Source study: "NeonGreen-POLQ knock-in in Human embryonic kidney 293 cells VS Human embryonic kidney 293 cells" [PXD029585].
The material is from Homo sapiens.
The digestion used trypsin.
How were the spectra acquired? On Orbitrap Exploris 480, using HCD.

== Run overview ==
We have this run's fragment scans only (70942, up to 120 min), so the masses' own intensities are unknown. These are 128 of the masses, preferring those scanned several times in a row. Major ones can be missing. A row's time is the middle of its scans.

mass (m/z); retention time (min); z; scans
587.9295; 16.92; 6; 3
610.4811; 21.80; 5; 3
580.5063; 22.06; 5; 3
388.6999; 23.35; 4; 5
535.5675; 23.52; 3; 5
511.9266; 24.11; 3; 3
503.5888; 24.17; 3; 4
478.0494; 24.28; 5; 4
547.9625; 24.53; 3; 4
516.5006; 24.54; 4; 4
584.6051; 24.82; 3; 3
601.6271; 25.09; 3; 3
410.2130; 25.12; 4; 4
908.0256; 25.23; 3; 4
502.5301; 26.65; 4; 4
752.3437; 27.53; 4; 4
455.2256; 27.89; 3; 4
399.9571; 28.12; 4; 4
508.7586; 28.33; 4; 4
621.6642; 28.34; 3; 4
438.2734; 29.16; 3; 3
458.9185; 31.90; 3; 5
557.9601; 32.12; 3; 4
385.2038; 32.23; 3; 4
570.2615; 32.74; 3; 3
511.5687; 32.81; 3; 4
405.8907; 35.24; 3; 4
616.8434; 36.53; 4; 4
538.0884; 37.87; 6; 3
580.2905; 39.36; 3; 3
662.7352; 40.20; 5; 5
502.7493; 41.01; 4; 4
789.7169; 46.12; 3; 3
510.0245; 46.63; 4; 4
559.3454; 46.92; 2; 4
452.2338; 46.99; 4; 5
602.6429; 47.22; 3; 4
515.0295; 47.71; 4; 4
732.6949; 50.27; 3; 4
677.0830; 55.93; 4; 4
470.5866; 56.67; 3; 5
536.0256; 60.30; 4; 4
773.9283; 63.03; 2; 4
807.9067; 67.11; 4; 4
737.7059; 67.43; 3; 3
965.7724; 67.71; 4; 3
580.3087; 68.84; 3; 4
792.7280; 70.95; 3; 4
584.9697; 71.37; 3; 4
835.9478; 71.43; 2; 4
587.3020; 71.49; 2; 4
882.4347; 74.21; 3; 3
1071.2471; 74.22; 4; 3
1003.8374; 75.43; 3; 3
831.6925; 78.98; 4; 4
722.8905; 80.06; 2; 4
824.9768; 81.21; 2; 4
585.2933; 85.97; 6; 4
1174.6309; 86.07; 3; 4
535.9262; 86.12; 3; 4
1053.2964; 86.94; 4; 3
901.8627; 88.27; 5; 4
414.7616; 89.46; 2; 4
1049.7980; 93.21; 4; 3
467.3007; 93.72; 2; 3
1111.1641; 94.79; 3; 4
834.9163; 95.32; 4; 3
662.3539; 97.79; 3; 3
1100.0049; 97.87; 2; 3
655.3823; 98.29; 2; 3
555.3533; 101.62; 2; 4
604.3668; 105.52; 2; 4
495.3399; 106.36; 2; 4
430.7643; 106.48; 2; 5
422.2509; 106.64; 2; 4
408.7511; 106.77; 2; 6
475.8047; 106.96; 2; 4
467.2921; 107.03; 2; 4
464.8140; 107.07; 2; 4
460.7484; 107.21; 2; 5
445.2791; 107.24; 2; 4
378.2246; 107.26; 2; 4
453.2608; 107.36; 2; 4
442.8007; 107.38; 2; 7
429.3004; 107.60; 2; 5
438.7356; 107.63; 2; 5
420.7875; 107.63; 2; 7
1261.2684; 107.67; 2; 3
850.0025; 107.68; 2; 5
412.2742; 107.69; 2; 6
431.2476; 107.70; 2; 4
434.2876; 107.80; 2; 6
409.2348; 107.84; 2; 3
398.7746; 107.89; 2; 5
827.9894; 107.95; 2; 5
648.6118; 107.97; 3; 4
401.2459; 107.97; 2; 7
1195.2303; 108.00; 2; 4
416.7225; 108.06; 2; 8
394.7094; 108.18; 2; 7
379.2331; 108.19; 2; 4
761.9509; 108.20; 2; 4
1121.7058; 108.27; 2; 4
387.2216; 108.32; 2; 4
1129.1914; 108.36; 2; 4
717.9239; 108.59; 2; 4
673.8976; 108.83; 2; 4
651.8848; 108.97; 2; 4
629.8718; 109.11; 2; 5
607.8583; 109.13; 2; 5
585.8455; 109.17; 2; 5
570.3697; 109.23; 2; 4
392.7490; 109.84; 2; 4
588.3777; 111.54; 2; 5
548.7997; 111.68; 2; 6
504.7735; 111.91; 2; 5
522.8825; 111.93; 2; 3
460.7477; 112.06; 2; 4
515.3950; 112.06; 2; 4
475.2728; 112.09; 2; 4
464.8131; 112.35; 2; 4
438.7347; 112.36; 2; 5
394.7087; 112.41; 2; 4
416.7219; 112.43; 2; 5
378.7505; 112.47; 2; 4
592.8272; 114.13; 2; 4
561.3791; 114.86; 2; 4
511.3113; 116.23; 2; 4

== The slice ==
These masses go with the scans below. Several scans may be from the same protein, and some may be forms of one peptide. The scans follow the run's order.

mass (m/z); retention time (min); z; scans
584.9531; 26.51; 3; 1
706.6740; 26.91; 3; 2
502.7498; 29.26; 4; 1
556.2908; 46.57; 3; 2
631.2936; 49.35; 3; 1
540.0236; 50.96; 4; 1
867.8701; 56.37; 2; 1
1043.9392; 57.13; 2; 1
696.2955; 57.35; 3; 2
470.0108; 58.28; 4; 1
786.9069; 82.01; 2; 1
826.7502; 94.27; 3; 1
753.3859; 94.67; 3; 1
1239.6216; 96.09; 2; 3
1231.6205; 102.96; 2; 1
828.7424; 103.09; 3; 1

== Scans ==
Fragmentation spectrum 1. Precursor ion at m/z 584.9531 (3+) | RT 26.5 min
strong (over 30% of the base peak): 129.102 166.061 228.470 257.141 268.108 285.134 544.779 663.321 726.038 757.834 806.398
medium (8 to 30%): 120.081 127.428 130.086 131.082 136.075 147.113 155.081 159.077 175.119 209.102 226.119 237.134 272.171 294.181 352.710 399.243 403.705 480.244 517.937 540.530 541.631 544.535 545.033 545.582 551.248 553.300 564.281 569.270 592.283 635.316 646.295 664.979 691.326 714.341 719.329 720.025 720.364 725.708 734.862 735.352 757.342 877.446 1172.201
Matches:
  FHPDKNHAPGATDAFK, high, 90%
From: DnaJ homolog subfamily B member 14 (DNAJB14, Q8TBM8)
Labelled peaks: 129.102 = y1-18 | 285.134 = b2 | 806.398 = y8 | 663.321 = internal PDKNHA | 257.141 = a2 | 120.081 = imm. F | 147.113 = y1 | 734.862 = y14^2 | 130.086 = y1-17 | 877.446 = y9 | 592.283 = internal PDKNH | 294.181 = y2 | 480.244 = y4 | 403.705 = y8^2 | 226.119 = internal APG

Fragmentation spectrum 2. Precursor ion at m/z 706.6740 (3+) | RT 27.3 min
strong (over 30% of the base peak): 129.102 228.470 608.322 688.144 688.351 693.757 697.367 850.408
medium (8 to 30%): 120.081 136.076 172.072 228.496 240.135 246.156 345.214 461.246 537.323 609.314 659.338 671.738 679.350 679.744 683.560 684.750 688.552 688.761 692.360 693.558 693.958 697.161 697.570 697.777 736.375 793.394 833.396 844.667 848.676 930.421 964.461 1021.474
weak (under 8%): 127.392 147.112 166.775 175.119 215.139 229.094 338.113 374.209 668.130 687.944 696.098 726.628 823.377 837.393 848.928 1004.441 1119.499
Matches:
  IEKGVGGNNGGNGNGGGAFSQAR, very high, 99%
From: Transcription factor Sp1 (SP1, P08047)
Labelled peaks: 850.408 = y9 | 608.322 = y5 | 461.246 = y4 | 736.375 = y7 | 793.394 = y8 | 246.156 = y2 | 120.081 = imm. F | 1021.474 = y11 | 833.396 = y9-17 | 964.461 = y10 | 679.350 = y6 | 172.072 = internal GGG | 374.209 = y3 | 215.139 = a2 | 1004.441 = y11-17 | 229.094 = internal GGN | 175.119 = y1

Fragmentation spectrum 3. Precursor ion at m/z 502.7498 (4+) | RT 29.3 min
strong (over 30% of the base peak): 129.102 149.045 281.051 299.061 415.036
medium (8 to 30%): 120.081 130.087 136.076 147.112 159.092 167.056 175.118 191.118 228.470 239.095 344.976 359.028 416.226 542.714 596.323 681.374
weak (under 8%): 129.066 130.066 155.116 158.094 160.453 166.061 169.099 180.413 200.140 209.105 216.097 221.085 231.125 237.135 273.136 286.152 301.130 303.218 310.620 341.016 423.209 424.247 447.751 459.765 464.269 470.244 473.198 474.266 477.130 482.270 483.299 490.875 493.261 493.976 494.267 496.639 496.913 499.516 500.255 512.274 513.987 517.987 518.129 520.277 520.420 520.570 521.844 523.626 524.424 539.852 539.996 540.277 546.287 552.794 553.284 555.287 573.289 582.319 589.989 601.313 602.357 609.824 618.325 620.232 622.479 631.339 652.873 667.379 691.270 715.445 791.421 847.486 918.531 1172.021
Matches:
  QQTDM(+15.99)AVNWAGGLHHAKK, high, 90%
From: Histone deacetylase 2 (HDAC2, Q92769)
Labelled peaks: 129.102 = y1-18 | 147.112 = y1 | 130.087 = y1-17 | 159.092 = imm. W | 847.486 = y8 | 918.531 = y9 | 459.765 = y9^2 | 601.313 = y11-17^2 | 424.247 = y8^2 | 609.824 = y11^2 | 691.270 = b6 | 473.198 = b4 | 483.299 = y4 | 620.232 = b5

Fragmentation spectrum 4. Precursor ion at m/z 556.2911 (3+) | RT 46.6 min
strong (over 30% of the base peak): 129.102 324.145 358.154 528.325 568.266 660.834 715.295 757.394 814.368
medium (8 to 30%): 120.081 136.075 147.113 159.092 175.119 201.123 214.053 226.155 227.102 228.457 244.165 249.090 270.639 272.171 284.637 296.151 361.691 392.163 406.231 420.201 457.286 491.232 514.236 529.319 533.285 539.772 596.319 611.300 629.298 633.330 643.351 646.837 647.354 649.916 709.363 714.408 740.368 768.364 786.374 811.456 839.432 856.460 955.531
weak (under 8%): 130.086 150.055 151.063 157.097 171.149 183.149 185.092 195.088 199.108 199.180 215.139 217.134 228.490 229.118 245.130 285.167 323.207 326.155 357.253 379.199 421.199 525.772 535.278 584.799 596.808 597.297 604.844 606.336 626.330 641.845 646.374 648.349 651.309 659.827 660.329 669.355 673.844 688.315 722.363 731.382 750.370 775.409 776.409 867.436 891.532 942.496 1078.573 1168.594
Matches:
  SFFWKTIPEEQVR, very low, 35%
From: FH2 domain-containing protein 1 (FHDC1, Q9C0D6), if the peptide is right
Labelled peaks: 757.394 = y6 | 568.266 = b4 | 643.351 = y10^2 | 120.081 = imm. F | 740.368 = y6-17 | 175.119 = y1 | 529.319 = internal WKTI | 633.330 = b10^2 | 159.092 = imm. W | 379.199 = y6^2 | 660.329 = y5

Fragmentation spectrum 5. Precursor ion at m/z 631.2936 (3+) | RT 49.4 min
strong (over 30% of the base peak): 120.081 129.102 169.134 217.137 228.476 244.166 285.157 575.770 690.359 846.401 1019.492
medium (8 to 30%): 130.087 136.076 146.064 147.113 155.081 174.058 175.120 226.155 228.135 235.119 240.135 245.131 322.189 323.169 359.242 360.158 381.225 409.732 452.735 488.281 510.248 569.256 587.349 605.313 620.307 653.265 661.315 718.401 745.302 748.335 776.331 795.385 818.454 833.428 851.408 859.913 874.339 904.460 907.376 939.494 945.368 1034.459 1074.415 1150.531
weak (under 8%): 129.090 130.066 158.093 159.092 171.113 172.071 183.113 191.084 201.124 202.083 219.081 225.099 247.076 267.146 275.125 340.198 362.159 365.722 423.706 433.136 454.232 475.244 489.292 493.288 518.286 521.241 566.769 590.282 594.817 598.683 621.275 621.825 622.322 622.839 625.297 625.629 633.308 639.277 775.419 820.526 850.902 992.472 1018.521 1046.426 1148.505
Matches:
  (+42.01)-MEGNRDEAEKCVEIAR, very high, 99%
From: DnaJ homolog subfamily B member 14 (DNAJB14, Q8TBM8)
Labelled peaks: 690.359 = y6 | 175.120 = y1 | 1074.415 = b9 | 146.064 = a1 | 859.913 = y15^2 | 587.349 = y5 | 818.454 = y7 | 795.385 = y14^2 | 488.281 = y4 | 945.368 = b8 | 174.058 = b1 | 874.339 = b7 | 851.408 = y15-17^2 | 745.302 = b6 | 359.242 = y3 | 409.732 = y7^2 | 653.265 = b11^2 | 625.629 = parent-17^3 | 1046.426 = a9 | 158.093 = y1-17 | 1018.521 = y9 | 850.902 = y15-18^2 | 625.297 = parent-18^3

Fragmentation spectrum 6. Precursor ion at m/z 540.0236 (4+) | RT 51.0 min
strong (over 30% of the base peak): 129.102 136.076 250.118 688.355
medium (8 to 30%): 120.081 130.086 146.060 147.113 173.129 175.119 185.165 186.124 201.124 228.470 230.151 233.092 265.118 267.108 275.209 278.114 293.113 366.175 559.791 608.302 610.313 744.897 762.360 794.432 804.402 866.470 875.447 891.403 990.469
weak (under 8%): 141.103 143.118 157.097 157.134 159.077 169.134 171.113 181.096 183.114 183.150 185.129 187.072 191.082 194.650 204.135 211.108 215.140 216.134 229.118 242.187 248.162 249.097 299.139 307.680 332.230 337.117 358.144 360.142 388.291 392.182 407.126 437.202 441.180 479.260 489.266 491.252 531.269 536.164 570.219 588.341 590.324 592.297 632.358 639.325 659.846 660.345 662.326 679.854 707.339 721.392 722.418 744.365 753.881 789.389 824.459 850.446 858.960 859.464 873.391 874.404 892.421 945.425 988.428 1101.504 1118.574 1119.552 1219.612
Matches:
  NYYEVLGVTKDAGDEDLKK, very high, 99%
From: DnaJ homolog subfamily B member 14 (DNAJB14, Q8TBM8)
Labelled peaks: 129.102 = y1-18 | 136.076 = imm. Y | 250.118 = a2 | 688.355 = y13^2 | 610.313 = y11^2 | 744.897 = y14^2 | 990.469 = y9 | 147.113 = y1 | 130.086 = y1-17 | 278.114 = b2 | 275.209 = y2 | 794.432 = y15^2 | 875.447 = y8 | 804.402 = y7 | 559.791 = y10^2 | 388.291 = y3 | 392.182 = internal YEV | 441.180 = b3 | 1118.574 = y10 | 632.358 = y5 | 850.446 = y16-17^2 | 1219.612 = y11 | 660.345 = y12^2+i | 570.219 = b4 | 307.680 = y5-18^2 | 859.464 = y16^2+i | 659.846 = y12^2 | 679.854 = y13-17^2 | 194.650 = y3^2 | 858.960 = y16^2
Looks chimeric with: EHVLELENSKGPSLASLEGEEDKGK, charge 5, m/z 539.87; its peaks: 204.135 = y2 | 267.108 = b2 | 332.230 = y3 | 366.175 = b3 | 479.260 = b4 | 608.302 = b5 | 721.392 = b6 | 762.360 = y7 | 891.403 = y8

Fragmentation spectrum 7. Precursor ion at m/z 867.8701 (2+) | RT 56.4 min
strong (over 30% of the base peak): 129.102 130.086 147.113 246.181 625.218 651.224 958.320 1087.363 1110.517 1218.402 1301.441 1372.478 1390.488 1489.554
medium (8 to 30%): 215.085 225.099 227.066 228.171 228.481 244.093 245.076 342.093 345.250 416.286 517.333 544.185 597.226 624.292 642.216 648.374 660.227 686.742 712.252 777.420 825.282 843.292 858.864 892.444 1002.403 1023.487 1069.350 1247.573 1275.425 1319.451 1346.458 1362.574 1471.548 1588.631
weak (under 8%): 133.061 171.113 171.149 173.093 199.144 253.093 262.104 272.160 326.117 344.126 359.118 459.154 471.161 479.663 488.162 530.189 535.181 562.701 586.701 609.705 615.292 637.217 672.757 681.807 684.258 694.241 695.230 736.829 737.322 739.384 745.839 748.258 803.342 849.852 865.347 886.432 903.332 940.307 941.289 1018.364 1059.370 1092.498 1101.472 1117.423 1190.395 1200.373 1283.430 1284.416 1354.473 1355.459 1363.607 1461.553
Matches:
  (+42.01)-SDQDHSMDEMTAVVK, very high, 99%
From: Transcription factor Sp1 (SP1, P08047)
Labelled peaks: 1087.363 = b9 | 246.181 = y2 | 147.113 = y1 | 651.224 = b11-18^2 | 1390.488 = b12 | 129.102 = y1-18 | 1301.441 = b11-18 | 1218.402 = b10 | 1372.478 = b12-18 | 958.320 = b8 | 1110.517 = y10 | 1489.554 = b13 | 130.086 = y1-17 | 625.218 = b5 | 660.227 = b11^2 | 712.252 = b6 | 624.292 = y11^2 | 345.250 = y3 | 1319.451 = b11 | 858.864 = parent-18^2 | 843.292 = b7 | 686.742 = b12-18^2 | 1023.487 = y9 | 597.226 = a5 | 544.185 = b9^2 | 244.093 = internal DQ | 416.286 = y4 | 227.066 = b2-18 | 1247.573 = y11 | 228.171 = y2-18 | 225.099 = internal HS | 892.444 = y8 | 517.333 = y5 | 777.420 = y7 | 1588.631 = b14 | 1069.350 = b9-18 | 825.282 = b7-18 | 245.076 = b2 | 1471.548 = b13-18 | 648.374 = y6 | 737.322 = y13-17^2 | 803.342 = y14^2 | 359.118 = internal DQD | 694.241 = b6-18 | 684.258 = a6 | 615.292 = y11-18^2 | 940.307 = b8-18 | 171.149 = internal VV-28 | 479.663 = b8^2 | 681.807 = y12^2 | 736.829 = y13-18^2 | 745.839 = y13^2 | 1461.553 = a13 | 1059.370 = a9 | 535.181 = b9-18^2 | 171.113 = internal AV | 173.093 = internal TA | 609.705 = b10^2 | 272.160 = internal TAV | 253.093 = internal DH | 695.230 = b6-17 | 941.289 = b8-17 | 488.162 = b4 | 1092.498 = y10-18 | 199.144 = internal VV

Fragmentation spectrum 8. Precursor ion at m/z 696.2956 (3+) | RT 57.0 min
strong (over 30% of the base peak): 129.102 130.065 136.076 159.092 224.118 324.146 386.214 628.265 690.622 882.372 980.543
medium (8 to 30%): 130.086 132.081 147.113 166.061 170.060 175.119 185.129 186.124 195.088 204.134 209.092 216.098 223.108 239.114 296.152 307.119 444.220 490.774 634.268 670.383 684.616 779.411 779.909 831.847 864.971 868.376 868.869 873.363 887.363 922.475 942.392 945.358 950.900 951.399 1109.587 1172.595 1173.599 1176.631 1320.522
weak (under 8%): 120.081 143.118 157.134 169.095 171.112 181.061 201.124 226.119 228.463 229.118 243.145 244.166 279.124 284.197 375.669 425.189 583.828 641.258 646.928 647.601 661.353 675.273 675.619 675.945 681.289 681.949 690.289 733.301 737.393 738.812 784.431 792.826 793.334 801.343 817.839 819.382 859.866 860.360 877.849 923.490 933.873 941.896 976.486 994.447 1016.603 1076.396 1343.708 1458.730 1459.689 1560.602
Matches:
  WHTGERPFM(+15.99)CT(-18.01)WSYCGK, very low, 35%
  WHTGERPFM(+15.99)CTWS(-18.01)YCGK, very low, 30%
  WHTGERPFMCT(-18.01)W(+15.99)SYCGK, very low, 20%
From: Transcription factor Sp1 (SP1, P08047)
Labelled peaks under the best match: 159.092 = imm. W | 324.146 = b2 | 882.372 = y15^2 | 136.076 = imm. Y | 129.102 = y1-18 | 690.622 = parent-17^3 | 204.134 = y2 | 634.268 = y16^3 | 831.847 = y14^2 | 951.399 = y16^2+i | 147.113 = y1 | 950.900 = y16^2 | 873.363 = y15-18^2 | 130.086 = y1-17 | 1320.522 = y11 | 239.114 = internal HT | 942.392 = y16-18^2+i | 296.152 = a2 | 186.124 = y2-18 | 444.220 = internal TGER | 941.896 = y16-18^2 | 690.289 = parent-18^3 | 120.081 = imm. F | 1076.396 = y9 | 279.124 = y5^2 | 425.189 = b3 | 738.812 = y12^2 | 375.669 = b6-17^2 | 994.447 = b8-17

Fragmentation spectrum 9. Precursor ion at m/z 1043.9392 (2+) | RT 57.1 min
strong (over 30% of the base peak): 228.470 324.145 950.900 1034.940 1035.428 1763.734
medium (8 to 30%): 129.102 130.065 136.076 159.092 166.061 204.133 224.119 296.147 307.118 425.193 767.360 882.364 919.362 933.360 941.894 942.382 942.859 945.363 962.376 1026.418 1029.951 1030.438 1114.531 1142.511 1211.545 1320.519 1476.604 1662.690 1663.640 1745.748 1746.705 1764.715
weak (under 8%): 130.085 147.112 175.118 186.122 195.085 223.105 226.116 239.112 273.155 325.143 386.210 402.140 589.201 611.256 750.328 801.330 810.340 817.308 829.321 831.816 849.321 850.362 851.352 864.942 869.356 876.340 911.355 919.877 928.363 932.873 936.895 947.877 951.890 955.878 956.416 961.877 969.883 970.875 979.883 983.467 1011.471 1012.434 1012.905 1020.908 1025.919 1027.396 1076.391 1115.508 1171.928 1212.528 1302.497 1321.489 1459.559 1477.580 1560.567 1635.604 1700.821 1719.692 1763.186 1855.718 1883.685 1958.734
Matches:
  WHTGERPFMCTW(+15.99)S(-18.01)YCGK, moderate, 65%
  WHTGERPFM(+15.99)CT(-18.01)WSYCGK, very low, 15%
  WHTGERPFM(+15.99)CTWS(-18.01)YCGK, very low, 10%
From: Transcription factor Sp1 (SP1, P08047)
Labelled peaks under the best match: 324.145 = b2 | 1763.734 = y15 | 1035.428 = parent-17^2 | 1034.940 = parent-18^2 | 950.900 = y16^2 | 159.092 = imm. W | 1662.690 = y14 | 767.360 = b6 | 942.382 = b15^2 | 425.193 = b3 | 1320.519 = y11 | 1142.511 = b9 | 941.894 = y16-18^2 | 945.363 = y8 | 1746.705 = y15-17 | 1745.748 = y15-18 | 204.133 = y2 | 136.076 = imm. Y | 882.364 = y15^2 | 129.102 = y1-18 | 1476.604 = y12 | 296.147 = a2 | 962.376 = b16-17^2 | 933.360 = b15-18^2 | 130.085 = y1-17 | 239.112 = internal HT | 970.875 = b16^2 | 147.112 = y1 | 186.122 = y2-18 | 1076.391 = y9 | 750.328 = b6-17 | 1011.471 = b8 | 611.256 = b5 | 961.877 = b16-18^2 | 1302.497 = y11-18

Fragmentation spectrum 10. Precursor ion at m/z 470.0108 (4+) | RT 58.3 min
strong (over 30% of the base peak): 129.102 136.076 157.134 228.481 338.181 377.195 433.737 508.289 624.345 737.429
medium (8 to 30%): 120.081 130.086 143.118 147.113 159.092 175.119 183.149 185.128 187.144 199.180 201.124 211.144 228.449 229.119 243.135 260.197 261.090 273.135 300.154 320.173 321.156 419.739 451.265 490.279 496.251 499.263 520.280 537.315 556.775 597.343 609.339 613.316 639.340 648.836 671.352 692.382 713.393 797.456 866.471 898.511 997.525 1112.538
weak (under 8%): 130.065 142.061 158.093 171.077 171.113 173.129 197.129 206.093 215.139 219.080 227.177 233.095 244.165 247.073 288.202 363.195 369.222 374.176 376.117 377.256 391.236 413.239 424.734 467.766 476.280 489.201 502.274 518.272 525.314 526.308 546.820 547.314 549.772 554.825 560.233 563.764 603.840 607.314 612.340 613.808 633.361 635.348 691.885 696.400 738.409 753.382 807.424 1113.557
Matches:
  IRMTHNLLLNYGLYR, very high, 99%
From: Histone deacetylase 2 (HDAC2, Q92769) (or a close relative)
Labelled peaks: 136.076 = imm. Y | 377.195 = b6^2 | 433.737 = b7^2 | 508.289 = y4 | 338.181 = y2 | 175.119 = y1 | 866.471 = b7 | 490.279 = b8^2 | 451.265 = y3 | 639.340 = b5 | 671.352 = y5 | 320.173 = b5^2 | 321.156 = y2-17 | 603.840 = b10^2 | 158.093 = y1-17 | 753.382 = b6 | 424.734 = b7-18^2 | 546.820 = b9^2
Looks chimeric with: LALDMEISAYRK, charge 3, m/z 470.59; its peaks: 147.113 = y1 | 185.128 = b2 | 413.239 = b4 | 537.315 = y4 | 624.345 = y5 | 737.429 = y6 | 1112.538 = y9

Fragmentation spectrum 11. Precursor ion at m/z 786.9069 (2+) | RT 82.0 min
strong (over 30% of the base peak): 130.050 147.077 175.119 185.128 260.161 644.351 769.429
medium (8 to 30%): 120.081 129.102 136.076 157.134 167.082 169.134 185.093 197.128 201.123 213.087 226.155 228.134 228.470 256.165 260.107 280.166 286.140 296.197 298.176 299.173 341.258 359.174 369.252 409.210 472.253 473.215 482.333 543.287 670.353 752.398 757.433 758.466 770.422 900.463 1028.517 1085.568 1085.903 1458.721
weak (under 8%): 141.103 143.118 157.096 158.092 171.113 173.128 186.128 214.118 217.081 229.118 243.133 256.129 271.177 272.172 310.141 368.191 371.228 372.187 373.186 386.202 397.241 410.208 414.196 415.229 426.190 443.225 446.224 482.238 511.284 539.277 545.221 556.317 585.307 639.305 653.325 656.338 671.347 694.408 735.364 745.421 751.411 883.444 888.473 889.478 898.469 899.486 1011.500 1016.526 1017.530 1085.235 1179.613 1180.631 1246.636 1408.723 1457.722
Matches:
  LANSGINVMQVADLQ, very high, 99%
From: Transcription factor Sp1 (SP1, P08047)
Labelled peaks: 147.077 = y1 | 130.050 = y1-17 | 769.429 = b8 | 260.161 = y2 | 185.128 = b2 | 157.134 = a2 | 752.398 = b8-17 | 299.173 = b3 | 286.140 = internal VAD | 1028.517 = b10 | 359.174 = internal VMQ | 900.463 = b9 | 670.353 = b7 | 473.215 = internal NVMQ | 883.444 = b9-17 | 653.325 = b7-17 | 443.225 = b5 | 751.411 = b8-18 | 556.317 = b6 | 414.196 = internal QVAD | 539.277 = b6-17 | 243.133 = y2-17 | 386.202 = b4 | 1011.500 = b10-17 | 1408.723 = b14-18 | 271.177 = a3 | 415.229 = a5 | 372.187 = internal NSGI | 446.224 = y4 | 368.191 = b4-18

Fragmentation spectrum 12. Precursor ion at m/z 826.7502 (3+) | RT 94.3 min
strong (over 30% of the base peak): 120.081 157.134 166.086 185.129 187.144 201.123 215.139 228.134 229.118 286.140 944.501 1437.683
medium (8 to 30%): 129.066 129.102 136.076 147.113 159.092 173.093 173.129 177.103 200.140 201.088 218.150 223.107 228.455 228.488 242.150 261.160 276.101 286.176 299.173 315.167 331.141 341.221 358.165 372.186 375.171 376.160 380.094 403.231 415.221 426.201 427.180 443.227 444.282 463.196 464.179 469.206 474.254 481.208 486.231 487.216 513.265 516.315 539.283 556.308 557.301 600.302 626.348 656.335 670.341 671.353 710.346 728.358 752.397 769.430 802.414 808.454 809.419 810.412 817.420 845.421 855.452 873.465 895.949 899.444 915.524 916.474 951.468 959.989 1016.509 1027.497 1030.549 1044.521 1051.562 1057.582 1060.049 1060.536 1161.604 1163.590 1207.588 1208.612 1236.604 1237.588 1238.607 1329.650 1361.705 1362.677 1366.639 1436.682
Relative to scan 11, this peptide measures about 905.43 Da heavier. Recurring here: that scan's b2, b3, b5, b6, b7 and b8.
Matches:
  LANSGINVM(+15.99)QVADLQSINISGNGF, high, 90%
From: Transcription factor Sp1 (SP1, P08047)
Labelled peaks: 120.081 = imm. F | 286.140 = internal VAD | 157.134 = a2 | 185.129 = b2 | 166.086 = y1 | 341.221 = internal INI | 223.107 = y2 | 539.283 = b6-17 | 464.179 = y5-17 | 556.308 = b6 | 769.430 = b8 | 752.397 = b8-17 | 1044.521 = b10 | 299.173 = b3 | 1329.650 = b13 | 670.341 = b7 | 315.167 = internal SIN | 443.227 = b5 | 899.444 = b9-17 | 372.186 = internal NSGI | 376.160 = y4-18 | 426.201 = b5-17 | 1027.497 = b10-17 | 481.208 = y5 | 375.171 = internal VM(+15.99)Q | 463.196 = y5-18
Looks chimeric with: DLESLQTAEQSLMDLQERLEK, charge 3, m/z 826.08; its peaks: 147.113 = y1 | 229.118 = b2 | 358.165 = b3 | 915.524 = y7 | 1030.549 = y8 | 1161.604 = y9 | 1361.705 = y11

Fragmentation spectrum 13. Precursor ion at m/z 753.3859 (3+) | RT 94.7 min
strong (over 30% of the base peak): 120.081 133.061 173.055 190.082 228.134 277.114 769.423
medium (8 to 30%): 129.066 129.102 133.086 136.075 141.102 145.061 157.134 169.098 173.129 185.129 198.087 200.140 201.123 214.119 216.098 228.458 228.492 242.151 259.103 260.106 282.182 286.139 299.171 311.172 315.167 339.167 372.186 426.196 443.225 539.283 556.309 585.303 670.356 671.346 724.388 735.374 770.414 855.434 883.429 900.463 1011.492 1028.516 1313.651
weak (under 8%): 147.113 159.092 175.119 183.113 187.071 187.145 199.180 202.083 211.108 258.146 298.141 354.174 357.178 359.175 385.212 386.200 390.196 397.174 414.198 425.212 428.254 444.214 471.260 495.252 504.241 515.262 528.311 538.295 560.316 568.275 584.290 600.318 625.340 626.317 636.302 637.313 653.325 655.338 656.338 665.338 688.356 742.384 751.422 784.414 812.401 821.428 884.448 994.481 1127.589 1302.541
Compared with scan 11, this peptide measures about 685.34 Da heavier. Shared peaks include that scan's b3, b4, b5, b6, b7, b8, b9 and b10.
Matches:
  LANSGINVMQVADLQSINISGN, very high, 99%
From: Transcription factor Sp1 (SP1, P08047)
Labelled peaks: 133.061 = y1 | 173.055 = y2-17 | 190.082 = y2 | 277.114 = y3 | 228.134 = internal IN | 769.423 = b8 | 539.283 = b6-17 | 200.140 = internal IN-28 | 670.356 = b7 | 426.196 = b5-17 | 315.167 = internal SIN | 286.139 = internal VAD | 201.123 = internal SI | 556.309 = b6 | 260.106 = internal MQ | 157.134 = a2 | 900.463 = b9 | 173.129 = internal SI-28 | 443.225 = b5 | 1313.651 = b13 | 1028.516 = b10 | 185.129 = b2 | 372.186 = y4-18 | 242.151 = internal LQ | 198.087 = internal QS-18 | 1011.492 = b10-17 | 145.061 = internal SG | 883.429 = b9-17 | 299.171 = b3 | 259.103 = y3-18 | 216.098 = internal QS | 214.119 = internal NV | 425.212 = b5-18 | 528.311 = a6 | 1127.589 = b11 | 504.241 = y5 | 653.325 = b7-17 | 538.295 = b6-18 | 183.113 = internal SI-18 | 359.175 = internal VMQ | 414.198 = internal QVAD | 390.196 = y4 | 386.200 = b4 | 187.071 = internal AD | 357.178 = internal DLQ | 202.083 = internal NS | 258.146 = internal SGI

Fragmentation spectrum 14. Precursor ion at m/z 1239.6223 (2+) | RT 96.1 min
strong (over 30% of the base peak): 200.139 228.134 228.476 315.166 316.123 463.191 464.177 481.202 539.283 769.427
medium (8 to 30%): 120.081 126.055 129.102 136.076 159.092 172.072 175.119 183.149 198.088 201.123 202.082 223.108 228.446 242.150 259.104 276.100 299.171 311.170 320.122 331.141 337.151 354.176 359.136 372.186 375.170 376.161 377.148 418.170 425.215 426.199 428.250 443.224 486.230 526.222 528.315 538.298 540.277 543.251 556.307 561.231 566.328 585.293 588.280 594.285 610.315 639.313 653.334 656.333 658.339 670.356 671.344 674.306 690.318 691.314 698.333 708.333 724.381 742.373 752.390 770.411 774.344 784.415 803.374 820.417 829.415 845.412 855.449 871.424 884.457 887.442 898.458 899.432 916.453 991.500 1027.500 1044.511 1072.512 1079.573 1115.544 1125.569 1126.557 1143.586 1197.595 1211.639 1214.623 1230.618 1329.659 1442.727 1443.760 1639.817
The same neutral mass as scan 12, in a different charge state, but 2 min later. Recurring here: that scan's b5, b6, b7, b8, b10, b13, y2 and y5.
Matches:
  LANSGINVM(+15.99)QVADLQSINISGNGF, very high, 99%
From: Transcription factor Sp1 (SP1, P08047)
Labelled peaks: 464.177 = y5-17 | 481.202 = y5 | 228.134 = internal IN | 315.166 = internal SIN | 539.283 = b6-17 | 463.191 = y5-18 | 316.123 = internal SGNG | 200.139 = internal IN-28 | 769.427 = b8 | 752.390 = b8-17 | 556.307 = b6 | 1143.586 = b11 | 708.333 = y7 | 426.199 = b5-17 | 1329.659 = b13 | 443.224 = b5 | 376.161 = y4-18 | 691.314 = y7-17 | 120.081 = imm. F | 1442.727 = b14 | 916.453 = b9 | 375.170 = internal VM(+15.99)Q | 1044.511 = b10 | 1126.557 = b11-17 | 653.334 = b7-17 | 337.151 = y3 | 428.250 = internal SINI | 172.072 = internal GN | 899.432 = b9-17 | 425.215 = b5-18 | 201.123 = internal SI | 259.104 = internal NSG | 1197.595 = b12-17 | 1214.623 = b12 | 223.108 = y2 | 372.186 = internal NSGI | 377.148 = y4-17 | 670.356 = b7 | 1230.618 = parent-18^2 | 1125.569 = b11-18 | 1027.500 = b10-17 | 242.150 = internal LQ | 299.171 = b3 | 1639.817 = b16-18 | 594.285 = y6 | 690.318 = y7-18 | 538.298 = b6-18 | 320.122 = y3-17 | 528.315 = a6 | 276.100 = internal M(+15.99)Q | 202.082 = internal NS | 898.458 = b9-18

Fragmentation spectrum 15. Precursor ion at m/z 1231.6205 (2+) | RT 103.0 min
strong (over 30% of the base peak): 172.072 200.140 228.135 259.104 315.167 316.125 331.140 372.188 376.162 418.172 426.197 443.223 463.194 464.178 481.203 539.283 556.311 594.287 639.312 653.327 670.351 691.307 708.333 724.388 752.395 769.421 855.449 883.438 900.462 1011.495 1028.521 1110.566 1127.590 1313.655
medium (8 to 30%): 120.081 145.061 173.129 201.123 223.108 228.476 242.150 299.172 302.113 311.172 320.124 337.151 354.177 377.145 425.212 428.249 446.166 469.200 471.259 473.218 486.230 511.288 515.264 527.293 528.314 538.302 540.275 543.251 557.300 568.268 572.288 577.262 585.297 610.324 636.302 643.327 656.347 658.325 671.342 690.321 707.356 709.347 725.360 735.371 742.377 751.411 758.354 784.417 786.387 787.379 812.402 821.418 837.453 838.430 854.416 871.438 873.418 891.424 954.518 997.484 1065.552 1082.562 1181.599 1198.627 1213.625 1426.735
Relative to scan 12, the neutral mass is about 16.00 Da lighter. Recurring here: that scan's b3, b5, b6, b7, b8, y2 and y5. Moved by the same mass: scan 12's b10 to 1028.521, b13 to 1313.655.
Matches:
  LANSGINVMQVADLQSINISGNGF, very high, 99%
From: Transcription factor Sp1 (SP1, P08047)
Labelled peaks: 464.178 = y5-17 | 481.203 = y5 | 769.421 = b8 | 228.135 = internal IN | 752.395 = b8-17 | 539.283 = b6-17 | 463.194 = y5-18 | 315.167 = internal SIN | 316.125 = internal SGNG | 200.140 = internal IN-28 | 708.333 = y7 | 426.197 = b5-17 | 443.223 = b5 | 376.162 = y4-18 | 1127.590 = b11 | 259.104 = internal NSG | 1028.521 = b10 | 653.327 = b7-17 | 691.307 = y7-17 | 556.311 = b6 | 883.438 = b9-17 | 900.462 = b9 | 1110.566 = b11-17 | 372.188 = internal NSGI | 670.351 = b7 | 1313.655 = b13 | 594.287 = y6 | 172.072 = internal GN | 1011.495 = b10-17 | 337.151 = y3 | 320.124 = y3-17 | 690.321 = y7-18 | 577.262 = y6-17 | 223.108 = y2 | 201.123 = internal SI | 528.314 = a6 | 377.145 = y4-17 | 299.172 = b3 | 1426.735 = b14 | 428.249 = internal SINI | 145.061 = internal SG | 120.081 = imm. F | 425.212 = b5-18 | 751.411 = b8-18 | 538.302 = b6-18 | 821.418 = y8 | 1198.627 = b12 | 891.424 = y9-17 | 173.129 = internal SI-28 | 1181.599 = b12-17 | 242.150 = internal LQ | 473.218 = internal NVMQ

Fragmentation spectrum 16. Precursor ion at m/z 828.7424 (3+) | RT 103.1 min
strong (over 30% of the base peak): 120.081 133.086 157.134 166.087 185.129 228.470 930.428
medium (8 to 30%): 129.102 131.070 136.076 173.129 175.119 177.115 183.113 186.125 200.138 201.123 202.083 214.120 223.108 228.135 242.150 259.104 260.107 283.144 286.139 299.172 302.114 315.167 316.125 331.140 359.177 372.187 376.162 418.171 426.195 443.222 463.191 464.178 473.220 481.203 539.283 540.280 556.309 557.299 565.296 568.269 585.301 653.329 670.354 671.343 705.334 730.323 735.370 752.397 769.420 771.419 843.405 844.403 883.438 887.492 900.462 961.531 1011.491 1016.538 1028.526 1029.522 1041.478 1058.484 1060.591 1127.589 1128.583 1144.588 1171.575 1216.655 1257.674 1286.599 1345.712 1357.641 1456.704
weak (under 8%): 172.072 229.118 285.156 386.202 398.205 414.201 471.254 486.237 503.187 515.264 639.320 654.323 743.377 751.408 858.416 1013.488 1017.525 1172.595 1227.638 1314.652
Matches: none found

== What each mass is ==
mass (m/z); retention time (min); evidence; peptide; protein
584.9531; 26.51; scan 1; FHPDKNHAPGATDAFK; DNAJB14
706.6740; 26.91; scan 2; IEKGVGGNNGGNGNGGGAFSQAR; SP1
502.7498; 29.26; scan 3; QQTDM(+15.99)AVNWAGGLHHAKK; HDAC2
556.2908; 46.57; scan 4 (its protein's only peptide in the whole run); SFFWKTIPEEQVR (only a guess); FHDC1, if the peptide is right (rests on one peptide)
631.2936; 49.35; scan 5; (+42.01)-MEGNRDEAEKCVEIAR; DNAJB14
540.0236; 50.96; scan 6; NYYEVLGVTKDAGDEDLKK; DNAJB14
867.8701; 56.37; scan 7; (+42.01)-SDQDHSMDEMTAVVK; SP1
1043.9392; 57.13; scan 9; WHTGERPFMCTW(+15.99)S(-18.01)YCGK (site uncertain); SP1
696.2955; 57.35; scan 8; WHTGERPFM(+15.99)CT(-18.01)WSYCGK (site uncertain); SP1
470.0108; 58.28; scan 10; IRMTHNLLLNYGLYR; HDAC2 (or a close relative)
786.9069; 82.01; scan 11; LANSGINVMQVADLQ; SP1
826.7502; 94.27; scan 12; LANSGINVM(+15.99)QVADLQSINISGNGF; SP1
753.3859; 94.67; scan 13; LANSGINVMQVADLQSINISGN; SP1
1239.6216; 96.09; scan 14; LANSGINVM(+15.99)QVADLQSINISGNGF; SP1
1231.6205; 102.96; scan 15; LANSGINVMQVADLQSINISGNGF; SP1
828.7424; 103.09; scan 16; not assigned; -

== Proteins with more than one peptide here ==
- Scans 1, 5 and 6: 3 peptides of DnaJ homolog subfamily B member 14 (DNAJB14, Q8TBM8). These scans cover residues 1-16, 108-126 and 135-150 of its 379 residues.
- Scans 2, 7, 8, 9, 11, 12, 13, 14 and 15: 6 peptides of Transcription factor Sp1 (SP1, P08047). These scans cover residues 2-39, 649-665 and 762-785 of its 785 residues.
- Scans 3 and 10: 2 peptides of Histone deacetylase 2 (HDAC2, Q92769). These scans cover residues 36-50 and 128-145 of its 488 residues. 1 of the peptides could also come from a close relative.